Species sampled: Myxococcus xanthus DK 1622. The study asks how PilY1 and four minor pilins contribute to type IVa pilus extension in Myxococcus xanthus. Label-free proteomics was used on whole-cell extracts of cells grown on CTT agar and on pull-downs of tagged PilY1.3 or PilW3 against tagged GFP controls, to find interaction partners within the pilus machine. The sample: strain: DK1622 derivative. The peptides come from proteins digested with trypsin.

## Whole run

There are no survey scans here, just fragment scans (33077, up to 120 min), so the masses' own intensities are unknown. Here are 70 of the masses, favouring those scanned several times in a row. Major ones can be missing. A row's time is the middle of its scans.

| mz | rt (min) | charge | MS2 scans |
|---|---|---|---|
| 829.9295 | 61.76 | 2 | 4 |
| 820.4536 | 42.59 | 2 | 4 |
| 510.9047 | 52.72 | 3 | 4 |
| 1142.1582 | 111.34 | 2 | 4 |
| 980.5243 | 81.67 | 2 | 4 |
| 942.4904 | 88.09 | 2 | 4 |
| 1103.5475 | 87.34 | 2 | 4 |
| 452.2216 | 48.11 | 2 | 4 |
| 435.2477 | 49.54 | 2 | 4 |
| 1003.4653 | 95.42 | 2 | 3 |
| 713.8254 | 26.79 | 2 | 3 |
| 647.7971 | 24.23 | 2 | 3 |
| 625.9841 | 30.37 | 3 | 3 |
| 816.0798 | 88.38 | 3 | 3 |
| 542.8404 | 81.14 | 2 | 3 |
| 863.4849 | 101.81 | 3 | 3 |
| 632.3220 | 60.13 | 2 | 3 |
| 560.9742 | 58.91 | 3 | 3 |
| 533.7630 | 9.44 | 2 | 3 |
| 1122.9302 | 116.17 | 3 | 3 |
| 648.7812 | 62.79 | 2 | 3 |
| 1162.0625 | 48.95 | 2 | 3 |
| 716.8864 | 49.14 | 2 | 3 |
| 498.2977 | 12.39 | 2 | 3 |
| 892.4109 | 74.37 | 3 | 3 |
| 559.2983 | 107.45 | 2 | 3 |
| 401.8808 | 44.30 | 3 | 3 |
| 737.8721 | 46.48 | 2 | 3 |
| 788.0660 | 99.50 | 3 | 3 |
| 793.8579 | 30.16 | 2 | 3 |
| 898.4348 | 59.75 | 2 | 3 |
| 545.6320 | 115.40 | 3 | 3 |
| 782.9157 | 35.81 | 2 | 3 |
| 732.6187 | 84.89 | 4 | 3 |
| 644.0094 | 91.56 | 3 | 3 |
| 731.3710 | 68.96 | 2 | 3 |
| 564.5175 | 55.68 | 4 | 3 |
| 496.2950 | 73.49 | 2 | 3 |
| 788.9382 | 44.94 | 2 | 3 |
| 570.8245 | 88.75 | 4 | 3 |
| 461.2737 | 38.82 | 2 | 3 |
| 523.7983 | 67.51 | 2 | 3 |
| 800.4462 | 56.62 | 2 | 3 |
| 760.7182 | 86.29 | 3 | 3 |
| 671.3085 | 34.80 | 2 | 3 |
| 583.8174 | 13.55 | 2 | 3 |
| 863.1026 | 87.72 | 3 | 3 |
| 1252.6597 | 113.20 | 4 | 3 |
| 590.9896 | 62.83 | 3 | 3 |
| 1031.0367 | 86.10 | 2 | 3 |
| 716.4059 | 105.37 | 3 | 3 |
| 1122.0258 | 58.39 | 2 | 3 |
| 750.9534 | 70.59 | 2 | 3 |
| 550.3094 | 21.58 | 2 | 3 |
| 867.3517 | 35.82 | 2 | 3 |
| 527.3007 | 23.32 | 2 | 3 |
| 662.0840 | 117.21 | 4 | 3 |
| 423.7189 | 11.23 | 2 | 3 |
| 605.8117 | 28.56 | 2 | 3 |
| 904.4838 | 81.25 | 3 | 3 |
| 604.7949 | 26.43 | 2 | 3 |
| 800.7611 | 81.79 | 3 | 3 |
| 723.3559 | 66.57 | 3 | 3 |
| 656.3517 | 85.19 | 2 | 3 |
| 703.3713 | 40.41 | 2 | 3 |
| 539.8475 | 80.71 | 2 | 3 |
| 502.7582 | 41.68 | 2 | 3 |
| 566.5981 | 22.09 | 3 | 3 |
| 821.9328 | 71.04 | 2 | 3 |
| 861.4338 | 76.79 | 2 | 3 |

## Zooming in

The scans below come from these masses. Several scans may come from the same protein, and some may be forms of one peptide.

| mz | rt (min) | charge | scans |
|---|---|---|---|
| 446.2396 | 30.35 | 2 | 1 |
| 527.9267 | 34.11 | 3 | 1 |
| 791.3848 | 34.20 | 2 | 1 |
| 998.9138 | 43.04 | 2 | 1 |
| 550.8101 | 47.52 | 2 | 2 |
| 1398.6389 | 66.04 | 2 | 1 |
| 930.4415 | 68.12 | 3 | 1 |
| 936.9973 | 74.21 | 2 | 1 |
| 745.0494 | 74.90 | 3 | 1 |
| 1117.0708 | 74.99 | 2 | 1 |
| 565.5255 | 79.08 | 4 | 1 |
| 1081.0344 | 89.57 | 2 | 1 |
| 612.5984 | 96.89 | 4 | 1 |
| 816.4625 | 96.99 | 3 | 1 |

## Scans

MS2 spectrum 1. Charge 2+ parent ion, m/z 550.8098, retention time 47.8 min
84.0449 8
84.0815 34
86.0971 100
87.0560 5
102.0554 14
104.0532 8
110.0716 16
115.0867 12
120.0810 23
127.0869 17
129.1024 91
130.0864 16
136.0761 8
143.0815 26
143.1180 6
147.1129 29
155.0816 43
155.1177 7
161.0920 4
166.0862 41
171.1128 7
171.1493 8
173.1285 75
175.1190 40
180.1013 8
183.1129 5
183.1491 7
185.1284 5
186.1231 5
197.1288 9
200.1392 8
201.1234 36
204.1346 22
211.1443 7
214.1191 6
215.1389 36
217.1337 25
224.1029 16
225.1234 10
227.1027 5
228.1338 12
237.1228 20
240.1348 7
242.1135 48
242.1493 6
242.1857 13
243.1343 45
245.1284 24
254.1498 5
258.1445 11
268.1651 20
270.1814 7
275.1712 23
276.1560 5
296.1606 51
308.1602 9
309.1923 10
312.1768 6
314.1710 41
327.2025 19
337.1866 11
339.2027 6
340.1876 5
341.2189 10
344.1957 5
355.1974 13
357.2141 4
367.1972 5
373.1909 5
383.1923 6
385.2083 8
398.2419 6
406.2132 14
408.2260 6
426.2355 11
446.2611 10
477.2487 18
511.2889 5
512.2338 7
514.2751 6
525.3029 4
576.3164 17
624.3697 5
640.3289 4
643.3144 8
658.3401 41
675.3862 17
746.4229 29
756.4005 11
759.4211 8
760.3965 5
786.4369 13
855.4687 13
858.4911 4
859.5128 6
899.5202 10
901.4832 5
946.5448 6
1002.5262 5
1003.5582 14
Ion assignments: immonium K-NH3 84.08, immonium L/I 86.10, immonium M 104.05, a2 127.09, y1-H2O 129.10, y1-NH3 130.09, y1 147.11, b2 155.08, y2-H2O 186.12, y2 204.13, a3 214.12, b3-H2O 224.10, b3 242.11, y3-NH3 258.14, internal AVV 270.18, y3 275.17, a4 327.20, b4-H2O 337.19, internal AVVA 341.22, b4 355.20, internal VAMA 373.19, a5 398.24, y4 406.21, b5-H2O 408.23, b5 426.24, y5 477.25, b6 525.30, y6 576.32, b7 624.37, y7 675.39, y8 746.42, y9 859.51, y10 946.54, y11 1003.56
Peptide: PGSIAVVAMAGK, 90%

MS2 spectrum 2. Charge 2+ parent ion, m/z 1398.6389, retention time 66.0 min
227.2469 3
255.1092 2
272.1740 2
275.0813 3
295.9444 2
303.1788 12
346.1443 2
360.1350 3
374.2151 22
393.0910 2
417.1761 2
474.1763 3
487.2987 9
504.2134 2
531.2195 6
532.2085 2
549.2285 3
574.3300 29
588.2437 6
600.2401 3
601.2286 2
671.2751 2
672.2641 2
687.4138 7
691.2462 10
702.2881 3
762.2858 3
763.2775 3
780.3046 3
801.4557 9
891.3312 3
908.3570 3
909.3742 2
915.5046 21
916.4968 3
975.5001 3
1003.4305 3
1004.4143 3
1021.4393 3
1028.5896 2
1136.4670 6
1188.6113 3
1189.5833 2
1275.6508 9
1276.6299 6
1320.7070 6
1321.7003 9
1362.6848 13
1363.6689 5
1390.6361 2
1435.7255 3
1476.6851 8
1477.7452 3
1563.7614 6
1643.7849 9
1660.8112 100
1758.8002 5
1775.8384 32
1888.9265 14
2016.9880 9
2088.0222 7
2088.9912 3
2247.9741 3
Ion assignments: internal NC(+57.02) 275.08, y2 303.18, b3-H2O 346.14, internal C(+57.02)AQ 360.14, y3 374.22, b4-H2O 417.18, internal NC(+57.02)AQ 474.18, y4 487.30, b5-H2O 531.22, b5-NH3 532.21, b5 549.23, y5 574.33, y6 687.41, b6-H2O 691.25, b7-H2O 762.29, b7-NH3 763.28, b7 780.30, y7 801.46, b8-NH3 891.33, b8 908.36, y8 915.50, b9-H2O 1003.43, b9-NH3 1004.41, b9 1021.44, y9 1028.59, b10 1136.47, y10 1188.61, y11 1275.65, y12 1362.68, y14 1563.76, y15-NH3 1643.78, y15 1660.81, y16-NH3 1758.80, y16 1775.84, y17 1888.93, y18 2016.99, y19 2088.02
Peptide: ESFANC(+57.02)AQLDPSNSSC(+57.02)INNLSLAQR, 99%

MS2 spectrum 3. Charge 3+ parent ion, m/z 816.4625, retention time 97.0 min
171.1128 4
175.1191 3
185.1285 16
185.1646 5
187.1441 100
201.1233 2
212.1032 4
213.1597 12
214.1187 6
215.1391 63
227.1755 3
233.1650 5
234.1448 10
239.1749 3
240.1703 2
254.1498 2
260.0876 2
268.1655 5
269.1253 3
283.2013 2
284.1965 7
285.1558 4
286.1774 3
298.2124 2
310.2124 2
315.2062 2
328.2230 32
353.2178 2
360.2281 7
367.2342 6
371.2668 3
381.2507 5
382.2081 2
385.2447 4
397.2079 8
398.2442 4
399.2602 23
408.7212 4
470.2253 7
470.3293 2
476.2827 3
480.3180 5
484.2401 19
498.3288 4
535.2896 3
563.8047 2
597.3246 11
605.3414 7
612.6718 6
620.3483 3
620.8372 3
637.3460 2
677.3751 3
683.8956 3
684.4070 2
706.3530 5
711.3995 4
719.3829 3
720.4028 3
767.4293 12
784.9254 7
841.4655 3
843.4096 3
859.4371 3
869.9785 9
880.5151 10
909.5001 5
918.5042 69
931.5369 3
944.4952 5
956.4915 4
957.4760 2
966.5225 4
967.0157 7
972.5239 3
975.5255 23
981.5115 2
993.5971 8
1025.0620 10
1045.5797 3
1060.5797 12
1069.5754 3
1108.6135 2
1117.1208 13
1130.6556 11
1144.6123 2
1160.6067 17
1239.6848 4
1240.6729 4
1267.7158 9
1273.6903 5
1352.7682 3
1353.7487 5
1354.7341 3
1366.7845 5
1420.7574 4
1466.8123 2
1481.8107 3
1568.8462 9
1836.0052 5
Ion assignments: internal AV 171.11, internal LA 185.13, a2 187.14, internal IS 201.12, internal NP 212.10, internal VN 214.12, b2 215.14, internal IL 227.18, y2 234.14, internal PGI 268.17, internal NPG 269.13, internal LAV 284.20, internal AVN 285.16, internal ILA 298.21, b3-H2O 310.21, b3 328.22, a4 371.27, b4-H2O 381.25, internal AVNP 382.21, y3 397.21, b4 399.26, internal PGISD 470.23, b5-H2O 480.32, y4 484.24, b5 498.33, y5 597.32, y12(2+) 683.90, b14-NH3(2+) 719.38, y7 767.43, y14(2+) 784.93, y15(2+) 841.47, y16(2+) 869.98, y8 880.52, y17-H2O(2+) 909.50, y17(2+) 918.50, y18-H2O(2+) 966.52, y18-NH3(2+) 967.02, y18(2+) 975.53, y9 993.60, y19(2+) 1025.06, y20(2+) 1060.58, y21-NH3(2+) 1108.61, y21(2+) 1117.12, y10 1130.66, y11 1267.72, y12 1366.78, y13 1481.81, y14 1568.85, y17 1836.01
Peptide: TILAVNPGISDVHHLLGIISYSK, 99%
Apparently also in the isolation window: GSDMTYGEYGLMSLQPGWITSR, 3+, precursor 817.05. Ions: y1 175.12, b3 260.09, y4 476.28, y8 944.50, y10 1144.61

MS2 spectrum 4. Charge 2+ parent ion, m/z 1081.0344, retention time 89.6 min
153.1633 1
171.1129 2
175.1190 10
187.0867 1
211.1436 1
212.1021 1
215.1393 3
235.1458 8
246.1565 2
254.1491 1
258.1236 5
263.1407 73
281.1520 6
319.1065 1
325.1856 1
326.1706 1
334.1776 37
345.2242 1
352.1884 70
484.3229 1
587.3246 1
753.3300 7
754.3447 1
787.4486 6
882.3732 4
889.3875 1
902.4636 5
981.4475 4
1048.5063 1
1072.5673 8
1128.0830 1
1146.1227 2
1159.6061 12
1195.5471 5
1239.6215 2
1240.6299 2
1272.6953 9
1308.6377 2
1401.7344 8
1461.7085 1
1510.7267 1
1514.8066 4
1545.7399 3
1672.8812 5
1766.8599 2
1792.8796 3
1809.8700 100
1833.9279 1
Ion assignments: y1 175.12, y2 246.16, b2 258.12, y3 345.22, y5 587.32, y7 787.45, b8 889.39, y8 902.46, y10 1072.57, y11 1159.61, y12 1272.70, y13 1401.73, y14 1514.81, y16 1672.88
Peptide: AWAC(+57.02)GTLELSGLDSLNQVAR, 98%

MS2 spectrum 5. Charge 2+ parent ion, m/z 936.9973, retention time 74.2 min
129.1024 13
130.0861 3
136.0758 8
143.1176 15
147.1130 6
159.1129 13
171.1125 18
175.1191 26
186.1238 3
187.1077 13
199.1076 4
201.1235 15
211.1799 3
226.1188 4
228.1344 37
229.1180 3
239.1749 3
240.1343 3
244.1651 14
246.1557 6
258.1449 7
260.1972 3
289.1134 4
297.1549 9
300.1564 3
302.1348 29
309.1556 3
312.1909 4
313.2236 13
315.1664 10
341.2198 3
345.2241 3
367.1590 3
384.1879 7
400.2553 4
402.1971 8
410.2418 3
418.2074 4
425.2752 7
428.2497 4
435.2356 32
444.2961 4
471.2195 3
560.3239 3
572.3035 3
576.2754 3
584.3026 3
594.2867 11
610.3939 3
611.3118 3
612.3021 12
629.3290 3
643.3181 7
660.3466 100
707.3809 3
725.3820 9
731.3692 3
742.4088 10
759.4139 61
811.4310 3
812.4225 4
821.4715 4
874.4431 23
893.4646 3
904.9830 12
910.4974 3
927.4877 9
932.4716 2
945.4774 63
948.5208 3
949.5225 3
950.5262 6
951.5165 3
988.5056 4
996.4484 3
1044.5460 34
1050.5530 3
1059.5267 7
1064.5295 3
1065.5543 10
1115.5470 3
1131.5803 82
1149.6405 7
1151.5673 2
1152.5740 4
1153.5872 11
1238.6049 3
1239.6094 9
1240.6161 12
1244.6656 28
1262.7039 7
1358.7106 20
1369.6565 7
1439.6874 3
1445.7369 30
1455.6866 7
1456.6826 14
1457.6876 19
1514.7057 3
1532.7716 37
Ion assignments: immonium Y 136.08, a2 143.12, internal SV-CO 159.11, b2 171.11, y1 175.12, internal SV 187.11, internal LS 201.12, internal PQ 226.12, b3 228.13, internal GLS-H2O 240.13, internal GLS 258.14, internal SSN 289.11, internal SNL-H2O 297.15, a4 313.22, internal SNL 315.17, b4 341.22, a5 400.26, internal LSSN 402.20, b5-H2O 410.24, y3-NH3 418.21, b5 428.25, y3 435.24, b7-H2O 611.31, b7-NH3 612.30, b7 629.33, y5-NH3 643.32, y5 660.35, b8-NH3 725.38, b8 742.41, y6 759.41, b9-H2O 811.43, b9-NH3 812.42, y7 874.44, b10-H2O 910.50, y8 945.48, y9 1044.55, y10 1131.58, y11 1244.67, y12 1358.71, y13 1445.74, y14 1532.77
Peptide: GLGLSSNLSVADVPQPYR, 99%

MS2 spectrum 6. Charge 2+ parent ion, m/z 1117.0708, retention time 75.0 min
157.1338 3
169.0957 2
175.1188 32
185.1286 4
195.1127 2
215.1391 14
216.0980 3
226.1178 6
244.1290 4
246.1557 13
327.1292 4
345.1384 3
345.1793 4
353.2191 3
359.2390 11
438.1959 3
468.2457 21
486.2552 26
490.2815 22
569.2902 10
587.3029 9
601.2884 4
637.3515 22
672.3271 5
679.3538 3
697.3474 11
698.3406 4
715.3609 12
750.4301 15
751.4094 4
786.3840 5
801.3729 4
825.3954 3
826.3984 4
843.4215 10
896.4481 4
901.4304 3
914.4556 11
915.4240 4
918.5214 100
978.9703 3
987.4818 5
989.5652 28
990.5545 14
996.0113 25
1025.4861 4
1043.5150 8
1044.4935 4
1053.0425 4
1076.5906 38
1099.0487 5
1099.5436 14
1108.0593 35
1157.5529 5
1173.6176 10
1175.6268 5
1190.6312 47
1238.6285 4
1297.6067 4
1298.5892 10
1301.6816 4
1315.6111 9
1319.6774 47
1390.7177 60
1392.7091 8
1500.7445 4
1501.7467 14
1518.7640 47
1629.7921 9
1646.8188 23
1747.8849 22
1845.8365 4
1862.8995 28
Ion assignments: internal AL-CO 157.13, internal AP 169.10, y1 175.12, internal AL 185.13, a2 215.14, internal KD 244.13, y2 246.16, internal DTQ-H2O 327.13, internal DTQ 345.14, internal KDT 345.18, b3-H2O 353.22, y3 359.24, b4-H2O 468.25, b4 486.26, y4 490.28, b5-H2O 569.29, b5 587.30, y5 637.35, b6-H2O 697.35, b6-NH3 698.34, b6 715.36, y6 750.43, b7-NH3 826.40, b7 843.42, b8-H2O 896.45, b8 914.46, y8 918.52, y18-NH3(2+) 987.48, y9 989.57, y18(2+) 996.01, b9-H2O 1025.49, y10 1076.59, parent-H2O(2+) 1108.06, b10 1157.55, y11-NH3 1173.62, y11 1190.63, b12-H2O 1297.61, b12-NH3 1298.59, y12-H2O 1301.68, b12 1315.61, y12 1319.68, y13 1390.72, y14-H2O 1500.74, y14-NH3 1501.75, y14 1518.76, y15-NH3 1629.79, y15 1646.82, y16 1747.88, y17 1862.90
Peptide: EIKDTQQAENSAPALFMLAR, 99%

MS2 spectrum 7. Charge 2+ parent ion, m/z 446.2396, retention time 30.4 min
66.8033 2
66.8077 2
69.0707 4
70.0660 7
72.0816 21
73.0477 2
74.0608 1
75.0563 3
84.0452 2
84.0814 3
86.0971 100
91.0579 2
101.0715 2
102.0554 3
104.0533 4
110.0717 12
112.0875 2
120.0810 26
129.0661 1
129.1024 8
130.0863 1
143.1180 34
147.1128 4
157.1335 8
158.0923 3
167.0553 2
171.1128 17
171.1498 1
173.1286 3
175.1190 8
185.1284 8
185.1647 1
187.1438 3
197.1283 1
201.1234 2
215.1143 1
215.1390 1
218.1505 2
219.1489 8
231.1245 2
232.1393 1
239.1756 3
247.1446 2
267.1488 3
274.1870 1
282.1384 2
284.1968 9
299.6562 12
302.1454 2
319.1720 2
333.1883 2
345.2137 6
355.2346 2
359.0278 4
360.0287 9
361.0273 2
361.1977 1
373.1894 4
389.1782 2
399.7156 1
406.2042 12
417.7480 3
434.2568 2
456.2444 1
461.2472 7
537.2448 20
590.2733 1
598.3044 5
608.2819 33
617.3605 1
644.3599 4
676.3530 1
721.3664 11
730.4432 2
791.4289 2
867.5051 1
Ion assignments: immonium L/I 86.10, immonium M 104.05, immonium R-NH3 112.09, a2 143.12, internal IA-CO 157.13, y1-NH3 158.09, b2 171.11, y1 175.12, internal IA 185.13, y2-NH3 215.11, y2 232.14, b3 284.20, y3-NH3 302.15, y3 319.17, b4 355.23, y4-NH3 389.18, y4 406.20, y5 537.24, y6-H2O 590.27, y6 608.28, y7 721.37
Peptide: GIIAMSSGR, 99%

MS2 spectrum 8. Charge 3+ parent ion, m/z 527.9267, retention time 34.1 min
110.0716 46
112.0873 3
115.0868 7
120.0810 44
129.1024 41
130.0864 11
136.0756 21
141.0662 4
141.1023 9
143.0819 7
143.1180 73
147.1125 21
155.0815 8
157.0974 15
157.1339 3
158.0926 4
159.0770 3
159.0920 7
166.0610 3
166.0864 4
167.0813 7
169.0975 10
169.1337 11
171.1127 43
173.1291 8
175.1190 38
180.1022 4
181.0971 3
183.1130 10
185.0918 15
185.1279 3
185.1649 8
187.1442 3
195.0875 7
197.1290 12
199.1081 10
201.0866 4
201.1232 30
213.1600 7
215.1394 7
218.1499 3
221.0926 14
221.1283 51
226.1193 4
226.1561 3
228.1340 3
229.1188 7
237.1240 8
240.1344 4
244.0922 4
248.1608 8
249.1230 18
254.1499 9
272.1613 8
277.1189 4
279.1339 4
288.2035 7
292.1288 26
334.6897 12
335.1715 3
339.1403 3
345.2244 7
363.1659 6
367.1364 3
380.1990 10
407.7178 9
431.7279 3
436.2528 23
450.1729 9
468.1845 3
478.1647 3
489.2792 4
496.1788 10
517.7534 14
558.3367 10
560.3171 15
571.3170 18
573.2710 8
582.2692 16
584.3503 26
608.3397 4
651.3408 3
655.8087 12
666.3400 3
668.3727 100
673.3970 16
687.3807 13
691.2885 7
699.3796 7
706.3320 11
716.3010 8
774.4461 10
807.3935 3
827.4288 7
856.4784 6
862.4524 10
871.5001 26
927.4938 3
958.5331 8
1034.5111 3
Ion assignments: immonium H 110.07, immonium R-NH3 112.09, immonium F 120.08, a2 143.12, y1-NH3 158.09, b2 171.11, y1 175.12, b3-H2O 254.15, b3 272.16, y6(2+) 334.69, y3 345.22, internal GDGH 367.14, y8(2+) 431.73, y10(2+) 517.75, y5 571.32, y11-H2O(2+) 573.27, y11(2+) 582.27, y6-NH3 651.34, y12(2+) 655.81, y6 668.37, y13(2+) 706.33, y8 862.45
Peptide: AVTFEGDGHPPEVAR, 99%

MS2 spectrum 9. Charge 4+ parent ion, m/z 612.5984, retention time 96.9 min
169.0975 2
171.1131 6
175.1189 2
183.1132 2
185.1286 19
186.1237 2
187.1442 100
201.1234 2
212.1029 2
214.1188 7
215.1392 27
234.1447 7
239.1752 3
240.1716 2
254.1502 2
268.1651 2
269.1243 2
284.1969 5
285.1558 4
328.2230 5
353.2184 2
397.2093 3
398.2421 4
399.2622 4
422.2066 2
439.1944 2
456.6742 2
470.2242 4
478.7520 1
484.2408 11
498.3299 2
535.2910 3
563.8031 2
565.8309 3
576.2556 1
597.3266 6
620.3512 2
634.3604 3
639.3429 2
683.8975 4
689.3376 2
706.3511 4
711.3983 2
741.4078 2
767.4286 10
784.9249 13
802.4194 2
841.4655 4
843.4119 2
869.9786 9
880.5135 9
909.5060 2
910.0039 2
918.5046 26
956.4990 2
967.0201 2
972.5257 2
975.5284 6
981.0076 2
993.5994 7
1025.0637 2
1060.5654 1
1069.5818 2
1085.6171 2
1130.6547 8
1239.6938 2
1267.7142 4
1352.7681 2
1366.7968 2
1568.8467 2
The same neutral mass as scan 3, at another charge and at about the same time. The peaks in common include that scan's y14, y14(2+), y15(2+), y16(2+), y17(2+), y18(2+), y19(2+) and y20(2+).
Ion assignments: internal AV 171.11, internal IS-H2O 183.11, internal LA 185.13, internal VN-CO 186.12, a2 187.14, internal IS 201.12, internal NP 212.10, internal VN 214.12, b2 215.14, y2 234.14, internal PGI 268.17, internal NPG 269.12, internal LAV 284.20, internal AVN 285.16, b3 328.22, y3 397.21, internal LAVN 398.24, b4 399.26, internal SDVH 439.19, internal PGISD 470.22, y4 484.24, b5 498.33, y10(2+) 565.83, y5 597.33, y11(2+) 634.36, y12(2+) 683.90, y13(2+) 741.41, y7 767.43, y14(2+) 784.92, y15(2+) 841.47, y16(2+) 869.98, y8 880.51, y17-H2O(2+) 909.51, y17-NH3(2+) 910.00, y17(2+) 918.50, y18-NH3(2+) 967.02, y18(2+) 975.53, y9 993.60, y19(2+) 1025.06, y20(2+) 1060.57, y10 1130.65, y11 1267.71, y12 1366.80, y14 1568.85
Peptide: TILAVNPGISDVHHLLGIISYSK, 99%

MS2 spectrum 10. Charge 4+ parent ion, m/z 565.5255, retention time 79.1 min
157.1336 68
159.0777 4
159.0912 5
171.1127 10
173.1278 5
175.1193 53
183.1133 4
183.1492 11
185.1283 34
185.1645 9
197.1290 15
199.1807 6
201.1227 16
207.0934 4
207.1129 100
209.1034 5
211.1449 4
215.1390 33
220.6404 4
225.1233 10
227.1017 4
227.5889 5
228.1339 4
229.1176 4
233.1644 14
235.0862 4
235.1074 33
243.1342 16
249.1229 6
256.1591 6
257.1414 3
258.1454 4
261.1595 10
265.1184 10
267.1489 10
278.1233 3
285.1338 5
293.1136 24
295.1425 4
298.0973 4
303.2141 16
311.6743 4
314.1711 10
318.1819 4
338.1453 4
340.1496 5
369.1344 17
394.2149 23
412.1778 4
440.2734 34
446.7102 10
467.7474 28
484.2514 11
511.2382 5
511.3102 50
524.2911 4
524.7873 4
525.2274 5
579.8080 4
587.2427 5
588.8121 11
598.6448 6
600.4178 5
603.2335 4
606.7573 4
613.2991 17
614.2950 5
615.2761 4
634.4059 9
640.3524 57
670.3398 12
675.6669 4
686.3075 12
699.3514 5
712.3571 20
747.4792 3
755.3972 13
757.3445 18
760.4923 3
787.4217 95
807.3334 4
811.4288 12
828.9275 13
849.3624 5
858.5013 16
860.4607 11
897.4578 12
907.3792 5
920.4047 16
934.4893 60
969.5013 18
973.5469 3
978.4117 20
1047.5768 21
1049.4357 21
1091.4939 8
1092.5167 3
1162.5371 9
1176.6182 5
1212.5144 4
Ion assignments: internal GL 171.11, y1 175.12, a2 207.11, internal AH 209.10, internal EL-CO 215.14, y3(2+) 220.64, internal EL-H2O 225.12, internal LF-CO 233.16, b2 235.11, internal EL 243.13, y4(2+) 256.16, internal HF-CO 257.14, internal LF 261.16, internal FF-CO 267.15, internal HF 285.13, b5-H2O(2+) 293.11, internal FF 295.14, internal C(+57.02)H 298.10, y2 303.21, y5-H2O(2+) 311.67, internal FGL 318.18, internal EAH 338.15, internal AC(+57.02)H 369.13, y6(2+) 394.21, y3 440.27, y7(2+) 467.75, y4 511.31, y8(2+) 524.29, y9-H2O(2+) 579.81, y9(2+) 588.81, y14(3+) 598.64, b5 603.23, b10(2+) 606.76, y5 640.35, y10(2+) 670.34, y16(3+) 675.67, y17(3+) 699.35, y12(2+) 755.40, y6 787.42, y13(2+) 828.93, y14(2+) 897.46, b8 920.40, y7 934.49, y8 1047.58, y9 1176.62, b10 1212.51
Peptide: YAAC(+57.02)HFGLYELFFEAHKR, 99%
Apparently also in the isolation window: ALELDPGRPLLLGTVVEHAEK, 4+, precursor 565.07. Ions: b2 185.13, b3 314.17, y4 484.25, y5 613.30, y7 811.43, y9 969.50

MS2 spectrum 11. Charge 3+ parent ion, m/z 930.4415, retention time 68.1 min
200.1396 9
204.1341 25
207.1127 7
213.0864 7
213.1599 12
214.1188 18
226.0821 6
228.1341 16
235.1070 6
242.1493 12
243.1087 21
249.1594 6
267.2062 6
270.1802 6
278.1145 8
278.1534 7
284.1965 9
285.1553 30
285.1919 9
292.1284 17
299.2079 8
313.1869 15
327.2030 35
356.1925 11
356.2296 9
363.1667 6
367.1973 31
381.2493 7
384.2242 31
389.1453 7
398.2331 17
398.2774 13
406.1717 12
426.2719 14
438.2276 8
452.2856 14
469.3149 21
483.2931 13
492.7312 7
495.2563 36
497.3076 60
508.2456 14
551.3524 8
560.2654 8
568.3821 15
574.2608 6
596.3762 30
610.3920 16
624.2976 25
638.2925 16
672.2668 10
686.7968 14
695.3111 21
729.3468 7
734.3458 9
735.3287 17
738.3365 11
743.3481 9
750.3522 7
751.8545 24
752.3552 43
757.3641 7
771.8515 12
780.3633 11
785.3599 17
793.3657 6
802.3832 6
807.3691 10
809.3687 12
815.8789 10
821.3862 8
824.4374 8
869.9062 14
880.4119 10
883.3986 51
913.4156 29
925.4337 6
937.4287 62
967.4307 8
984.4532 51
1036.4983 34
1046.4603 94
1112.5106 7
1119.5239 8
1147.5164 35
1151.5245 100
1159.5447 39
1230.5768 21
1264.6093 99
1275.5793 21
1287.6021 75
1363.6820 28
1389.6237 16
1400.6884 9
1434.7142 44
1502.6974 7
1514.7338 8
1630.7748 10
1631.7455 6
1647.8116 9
Ion assignments: internal NL-CO 200.14, y2 204.13, internal AY-CO 207.11, internal NL 228.13, internal AY 235.11, internal LQ 242.15, internal NQ 243.11, b2 278.11, internal NLG 285.16, internal YQ 292.13, internal LQA 313.19, internal QNL 356.19, internal QAY 363.17, y3 367.20, b3-NH3 389.15, b3 406.17, b8(2+) 492.73, y5 495.26, b9(2+) 574.26, y6 624.30, b10(2+) 638.29, b5 672.27, b11-NH3(2+) 686.80, b11(2+) 695.31, y7-H2O 734.35, y7-NH3 735.33, b12-NH3(2+) 743.35, b12(2+) 751.85, y7 752.36, a6 757.36, b13-NH3(2+) 771.85, b13(2+) 780.36, b6 785.36, b14-NH3(2+) 807.37, b14(2+) 815.88, y8 883.40, b7 913.42, b8-NH3 967.43, b8 984.45, y9 1046.46, y20-NH3(2+) 1119.52, b9 1147.52, y10 1159.54, y11 1230.58, b10 1275.58, y12 1287.60, b11 1389.62, y13 1400.69, b12 1502.70, y14 1514.73, b14 1630.77
Peptide: YNQEHLQAYQNLGAIYMQEGAYGK, 99%

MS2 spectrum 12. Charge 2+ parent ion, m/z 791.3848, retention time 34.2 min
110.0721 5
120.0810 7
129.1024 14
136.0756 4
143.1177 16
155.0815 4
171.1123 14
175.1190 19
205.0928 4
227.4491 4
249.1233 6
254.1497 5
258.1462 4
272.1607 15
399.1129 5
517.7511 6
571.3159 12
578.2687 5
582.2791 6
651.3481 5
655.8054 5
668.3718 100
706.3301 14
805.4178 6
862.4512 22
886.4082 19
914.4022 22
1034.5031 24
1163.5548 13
The same neutral mass as scan 8, in a different charge state and at about the same time. The peaks in common include scan 8's y1, y5, y6, y8, y10(2+), y11(2+), y12(2+) and y13(2+).
Ion assignments: immonium H 110.07, immonium F 120.08, a2 143.12, b2 171.11, y1 175.12, internal TF 249.12, b3-H2O 254.15, b3 272.16, y10(2+) 517.75, y5 571.32, y11(2+) 582.28, y6-NH3 651.35, y12(2+) 655.81, y6 668.37, y13(2+) 706.33, y7 805.42, y8 862.45, a9 886.41, b9 914.40, y10 1034.50, y11 1163.55
Peptide: AVTFEGDGHPPEVAR, 99%

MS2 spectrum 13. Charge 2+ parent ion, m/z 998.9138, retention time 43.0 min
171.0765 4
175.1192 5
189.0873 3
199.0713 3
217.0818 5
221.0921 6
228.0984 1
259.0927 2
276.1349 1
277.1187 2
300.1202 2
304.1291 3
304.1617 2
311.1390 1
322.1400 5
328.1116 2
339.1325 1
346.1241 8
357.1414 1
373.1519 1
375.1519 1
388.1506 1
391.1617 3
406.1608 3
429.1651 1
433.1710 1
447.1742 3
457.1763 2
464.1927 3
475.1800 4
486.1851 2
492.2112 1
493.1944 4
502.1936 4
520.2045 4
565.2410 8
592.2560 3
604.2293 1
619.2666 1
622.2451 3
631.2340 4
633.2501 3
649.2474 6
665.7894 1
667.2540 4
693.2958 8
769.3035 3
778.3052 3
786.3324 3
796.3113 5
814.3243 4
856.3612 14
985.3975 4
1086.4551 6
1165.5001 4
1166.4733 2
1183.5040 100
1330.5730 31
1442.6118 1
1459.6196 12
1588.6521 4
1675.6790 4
Ion assignments: internal TS-H2O 171.08, y1 175.12, internal TS 189.09, internal SE-H2O 199.07, internal SE 217.08, b2 221.09, internal EE 259.09, internal EF 277.12, b3-H2O 304.13, y2 304.16, b3 322.14, internal SEE-H2O 328.11, internal SEE 346.12, internal GTSE 375.15, internal EEF-H2O 388.15, b4-H2O 391.16, internal EEF 406.16, internal TSEE 447.17, y3 464.19, internal SEEF 493.19, b5-H2O 520.20, y4 565.24, y9(2+) 592.26, b6-H2O 649.25, y10(2+) 665.79, b6 667.25, y5 693.30, a7 786.33, b7-H2O 796.31, b7 814.32, y6 856.36, y7 985.40, y8 1086.46, y9-H2O 1165.50, y9-NH3 1166.47, y9 1183.50, y10 1330.57, y11 1459.62, y12 1588.65, y13 1675.68
Peptide: YGTSEEFPTEYQTC(+57.02)ER, 99%

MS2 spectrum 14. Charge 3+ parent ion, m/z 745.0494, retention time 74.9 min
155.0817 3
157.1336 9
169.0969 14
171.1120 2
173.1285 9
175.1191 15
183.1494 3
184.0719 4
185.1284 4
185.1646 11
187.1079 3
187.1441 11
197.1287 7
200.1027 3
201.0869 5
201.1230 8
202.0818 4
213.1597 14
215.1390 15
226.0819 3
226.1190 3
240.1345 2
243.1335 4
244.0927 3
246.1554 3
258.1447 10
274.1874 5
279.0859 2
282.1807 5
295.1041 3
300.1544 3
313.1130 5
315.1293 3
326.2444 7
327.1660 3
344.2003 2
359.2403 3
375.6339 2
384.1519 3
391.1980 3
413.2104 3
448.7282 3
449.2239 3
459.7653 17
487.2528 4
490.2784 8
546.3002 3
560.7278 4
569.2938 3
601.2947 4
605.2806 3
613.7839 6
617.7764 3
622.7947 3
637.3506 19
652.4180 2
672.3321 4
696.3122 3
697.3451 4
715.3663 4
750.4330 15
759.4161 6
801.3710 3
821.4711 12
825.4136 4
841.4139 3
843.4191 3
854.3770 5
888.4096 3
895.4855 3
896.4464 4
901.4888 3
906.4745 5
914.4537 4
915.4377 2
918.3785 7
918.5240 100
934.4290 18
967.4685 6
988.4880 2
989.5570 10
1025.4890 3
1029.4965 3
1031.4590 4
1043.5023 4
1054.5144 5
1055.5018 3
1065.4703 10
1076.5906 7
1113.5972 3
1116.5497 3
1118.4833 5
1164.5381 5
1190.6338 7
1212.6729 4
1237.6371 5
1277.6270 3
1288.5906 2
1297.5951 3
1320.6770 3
Same neutral mass as scan 6, in a different charge state and at about the same time. Shared peaks include that scan's y3, y4, y5, y6, y8, y9, y10 and y11.
Ion assignments: internal AL-CO 157.13, internal AP 169.10, y1 175.12, internal NS-H2O 184.07, internal AL 185.13, internal QA 200.10, internal AE 201.09, internal NS 202.08, a2 215.14, internal EN-H2O 226.08, internal APA 240.13, b2 243.13, internal EN 244.09, y2 246.16, internal PAL 282.18, internal AEN 315.13, internal SAPA 327.17, y3 359.24, b7-H2O(2+) 413.21, b8-H2O(2+) 448.73, b8-NH3(2+) 449.22, y8(2+) 459.77, y4 490.28, b5-H2O 569.29, b11-H2O(2+) 613.78, b11(2+) 622.79, y5 637.35, b6-H2O 697.35, b6 715.37, y6 750.43, y7 821.47, b7-H2O 825.41, b7 843.42, b8-H2O 896.45, y8-NH3 901.49, b8 914.45, y8 918.52, y9 989.56, b9-H2O 1025.49, b9 1043.50, y10 1076.59, y11 1190.63, b12-H2O 1297.60
Peptide: EIKDTQQAENSAPALFMLAR, 99%

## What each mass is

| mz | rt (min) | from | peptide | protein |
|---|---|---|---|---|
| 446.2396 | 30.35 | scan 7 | GIIAMSSGR | Tetratricopeptide repeat protein (Q1D9I8) |
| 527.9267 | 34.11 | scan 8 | AVTFEGDGHPPEVAR | DUF692 family protein (Q1D4T8) |
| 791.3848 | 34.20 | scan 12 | AVTFEGDGHPPEVAR | DUF692 family protein (Q1D4T8) |
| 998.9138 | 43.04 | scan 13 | YGTSEEFPTEYQTC(+57.02)ER | Tetratricopeptide repeat protein (Q1D9I8) |
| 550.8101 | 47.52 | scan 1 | PGSIAVVAMAGK | glpX |
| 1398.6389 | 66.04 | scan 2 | ESFANC(+57.02)AQLDPSNSSC(+57.02)INNLSLAQR | Tetratricopeptide repeat protein (Q1D9I8) |
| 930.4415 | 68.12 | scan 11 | YNQEHLQAYQNLGAIYMQEGAYGK | Tetratricopeptide repeat protein (Q1D9I8) |
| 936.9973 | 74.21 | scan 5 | GLGLSSNLSVADVPQPYR | DUF692 family protein (Q1D4T8) |
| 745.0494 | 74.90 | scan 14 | EIKDTQQAENSAPALFMLAR | Tetratricopeptide repeat protein (Q1D9I8) |
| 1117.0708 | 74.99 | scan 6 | EIKDTQQAENSAPALFMLAR | Tetratricopeptide repeat protein (Q1D9I8) |
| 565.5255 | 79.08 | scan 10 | YAAC(+57.02)HFGLYELFFEAHKR | Tetratricopeptide repeat protein (Q1D9I8) |
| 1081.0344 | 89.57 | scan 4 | AWAC(+57.02)GTLELSGLDSLNQVAR | DUF692 family protein (Q1D4T8) |
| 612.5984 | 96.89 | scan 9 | TILAVNPGISDVHHLLGIISYSK | Tetratricopeptide repeat protein (Q1D9I8) |
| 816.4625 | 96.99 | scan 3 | TILAVNPGISDVHHLLGIISYSK | Tetratricopeptide repeat protein (Q1D9I8) |

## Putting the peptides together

- Scans 2, 3, 6, 7, 9, 10, 11, 13 and 14: 7 peptides of Tetratricopeptide repeat protein (MXAN_2465, Q1D9I8). These scans cover residues 31-39, 53-76, 117-139, 181-205, 216-235, 260-277 and 290-305 of its 312 residues.
- Scans 4, 5, 8 and 12: 3 peptides of DUF692 family protein (MXAN_4160, Q1D4T8). These scans cover residues 27-44, 276-290 and 482-501 of its 562 residues.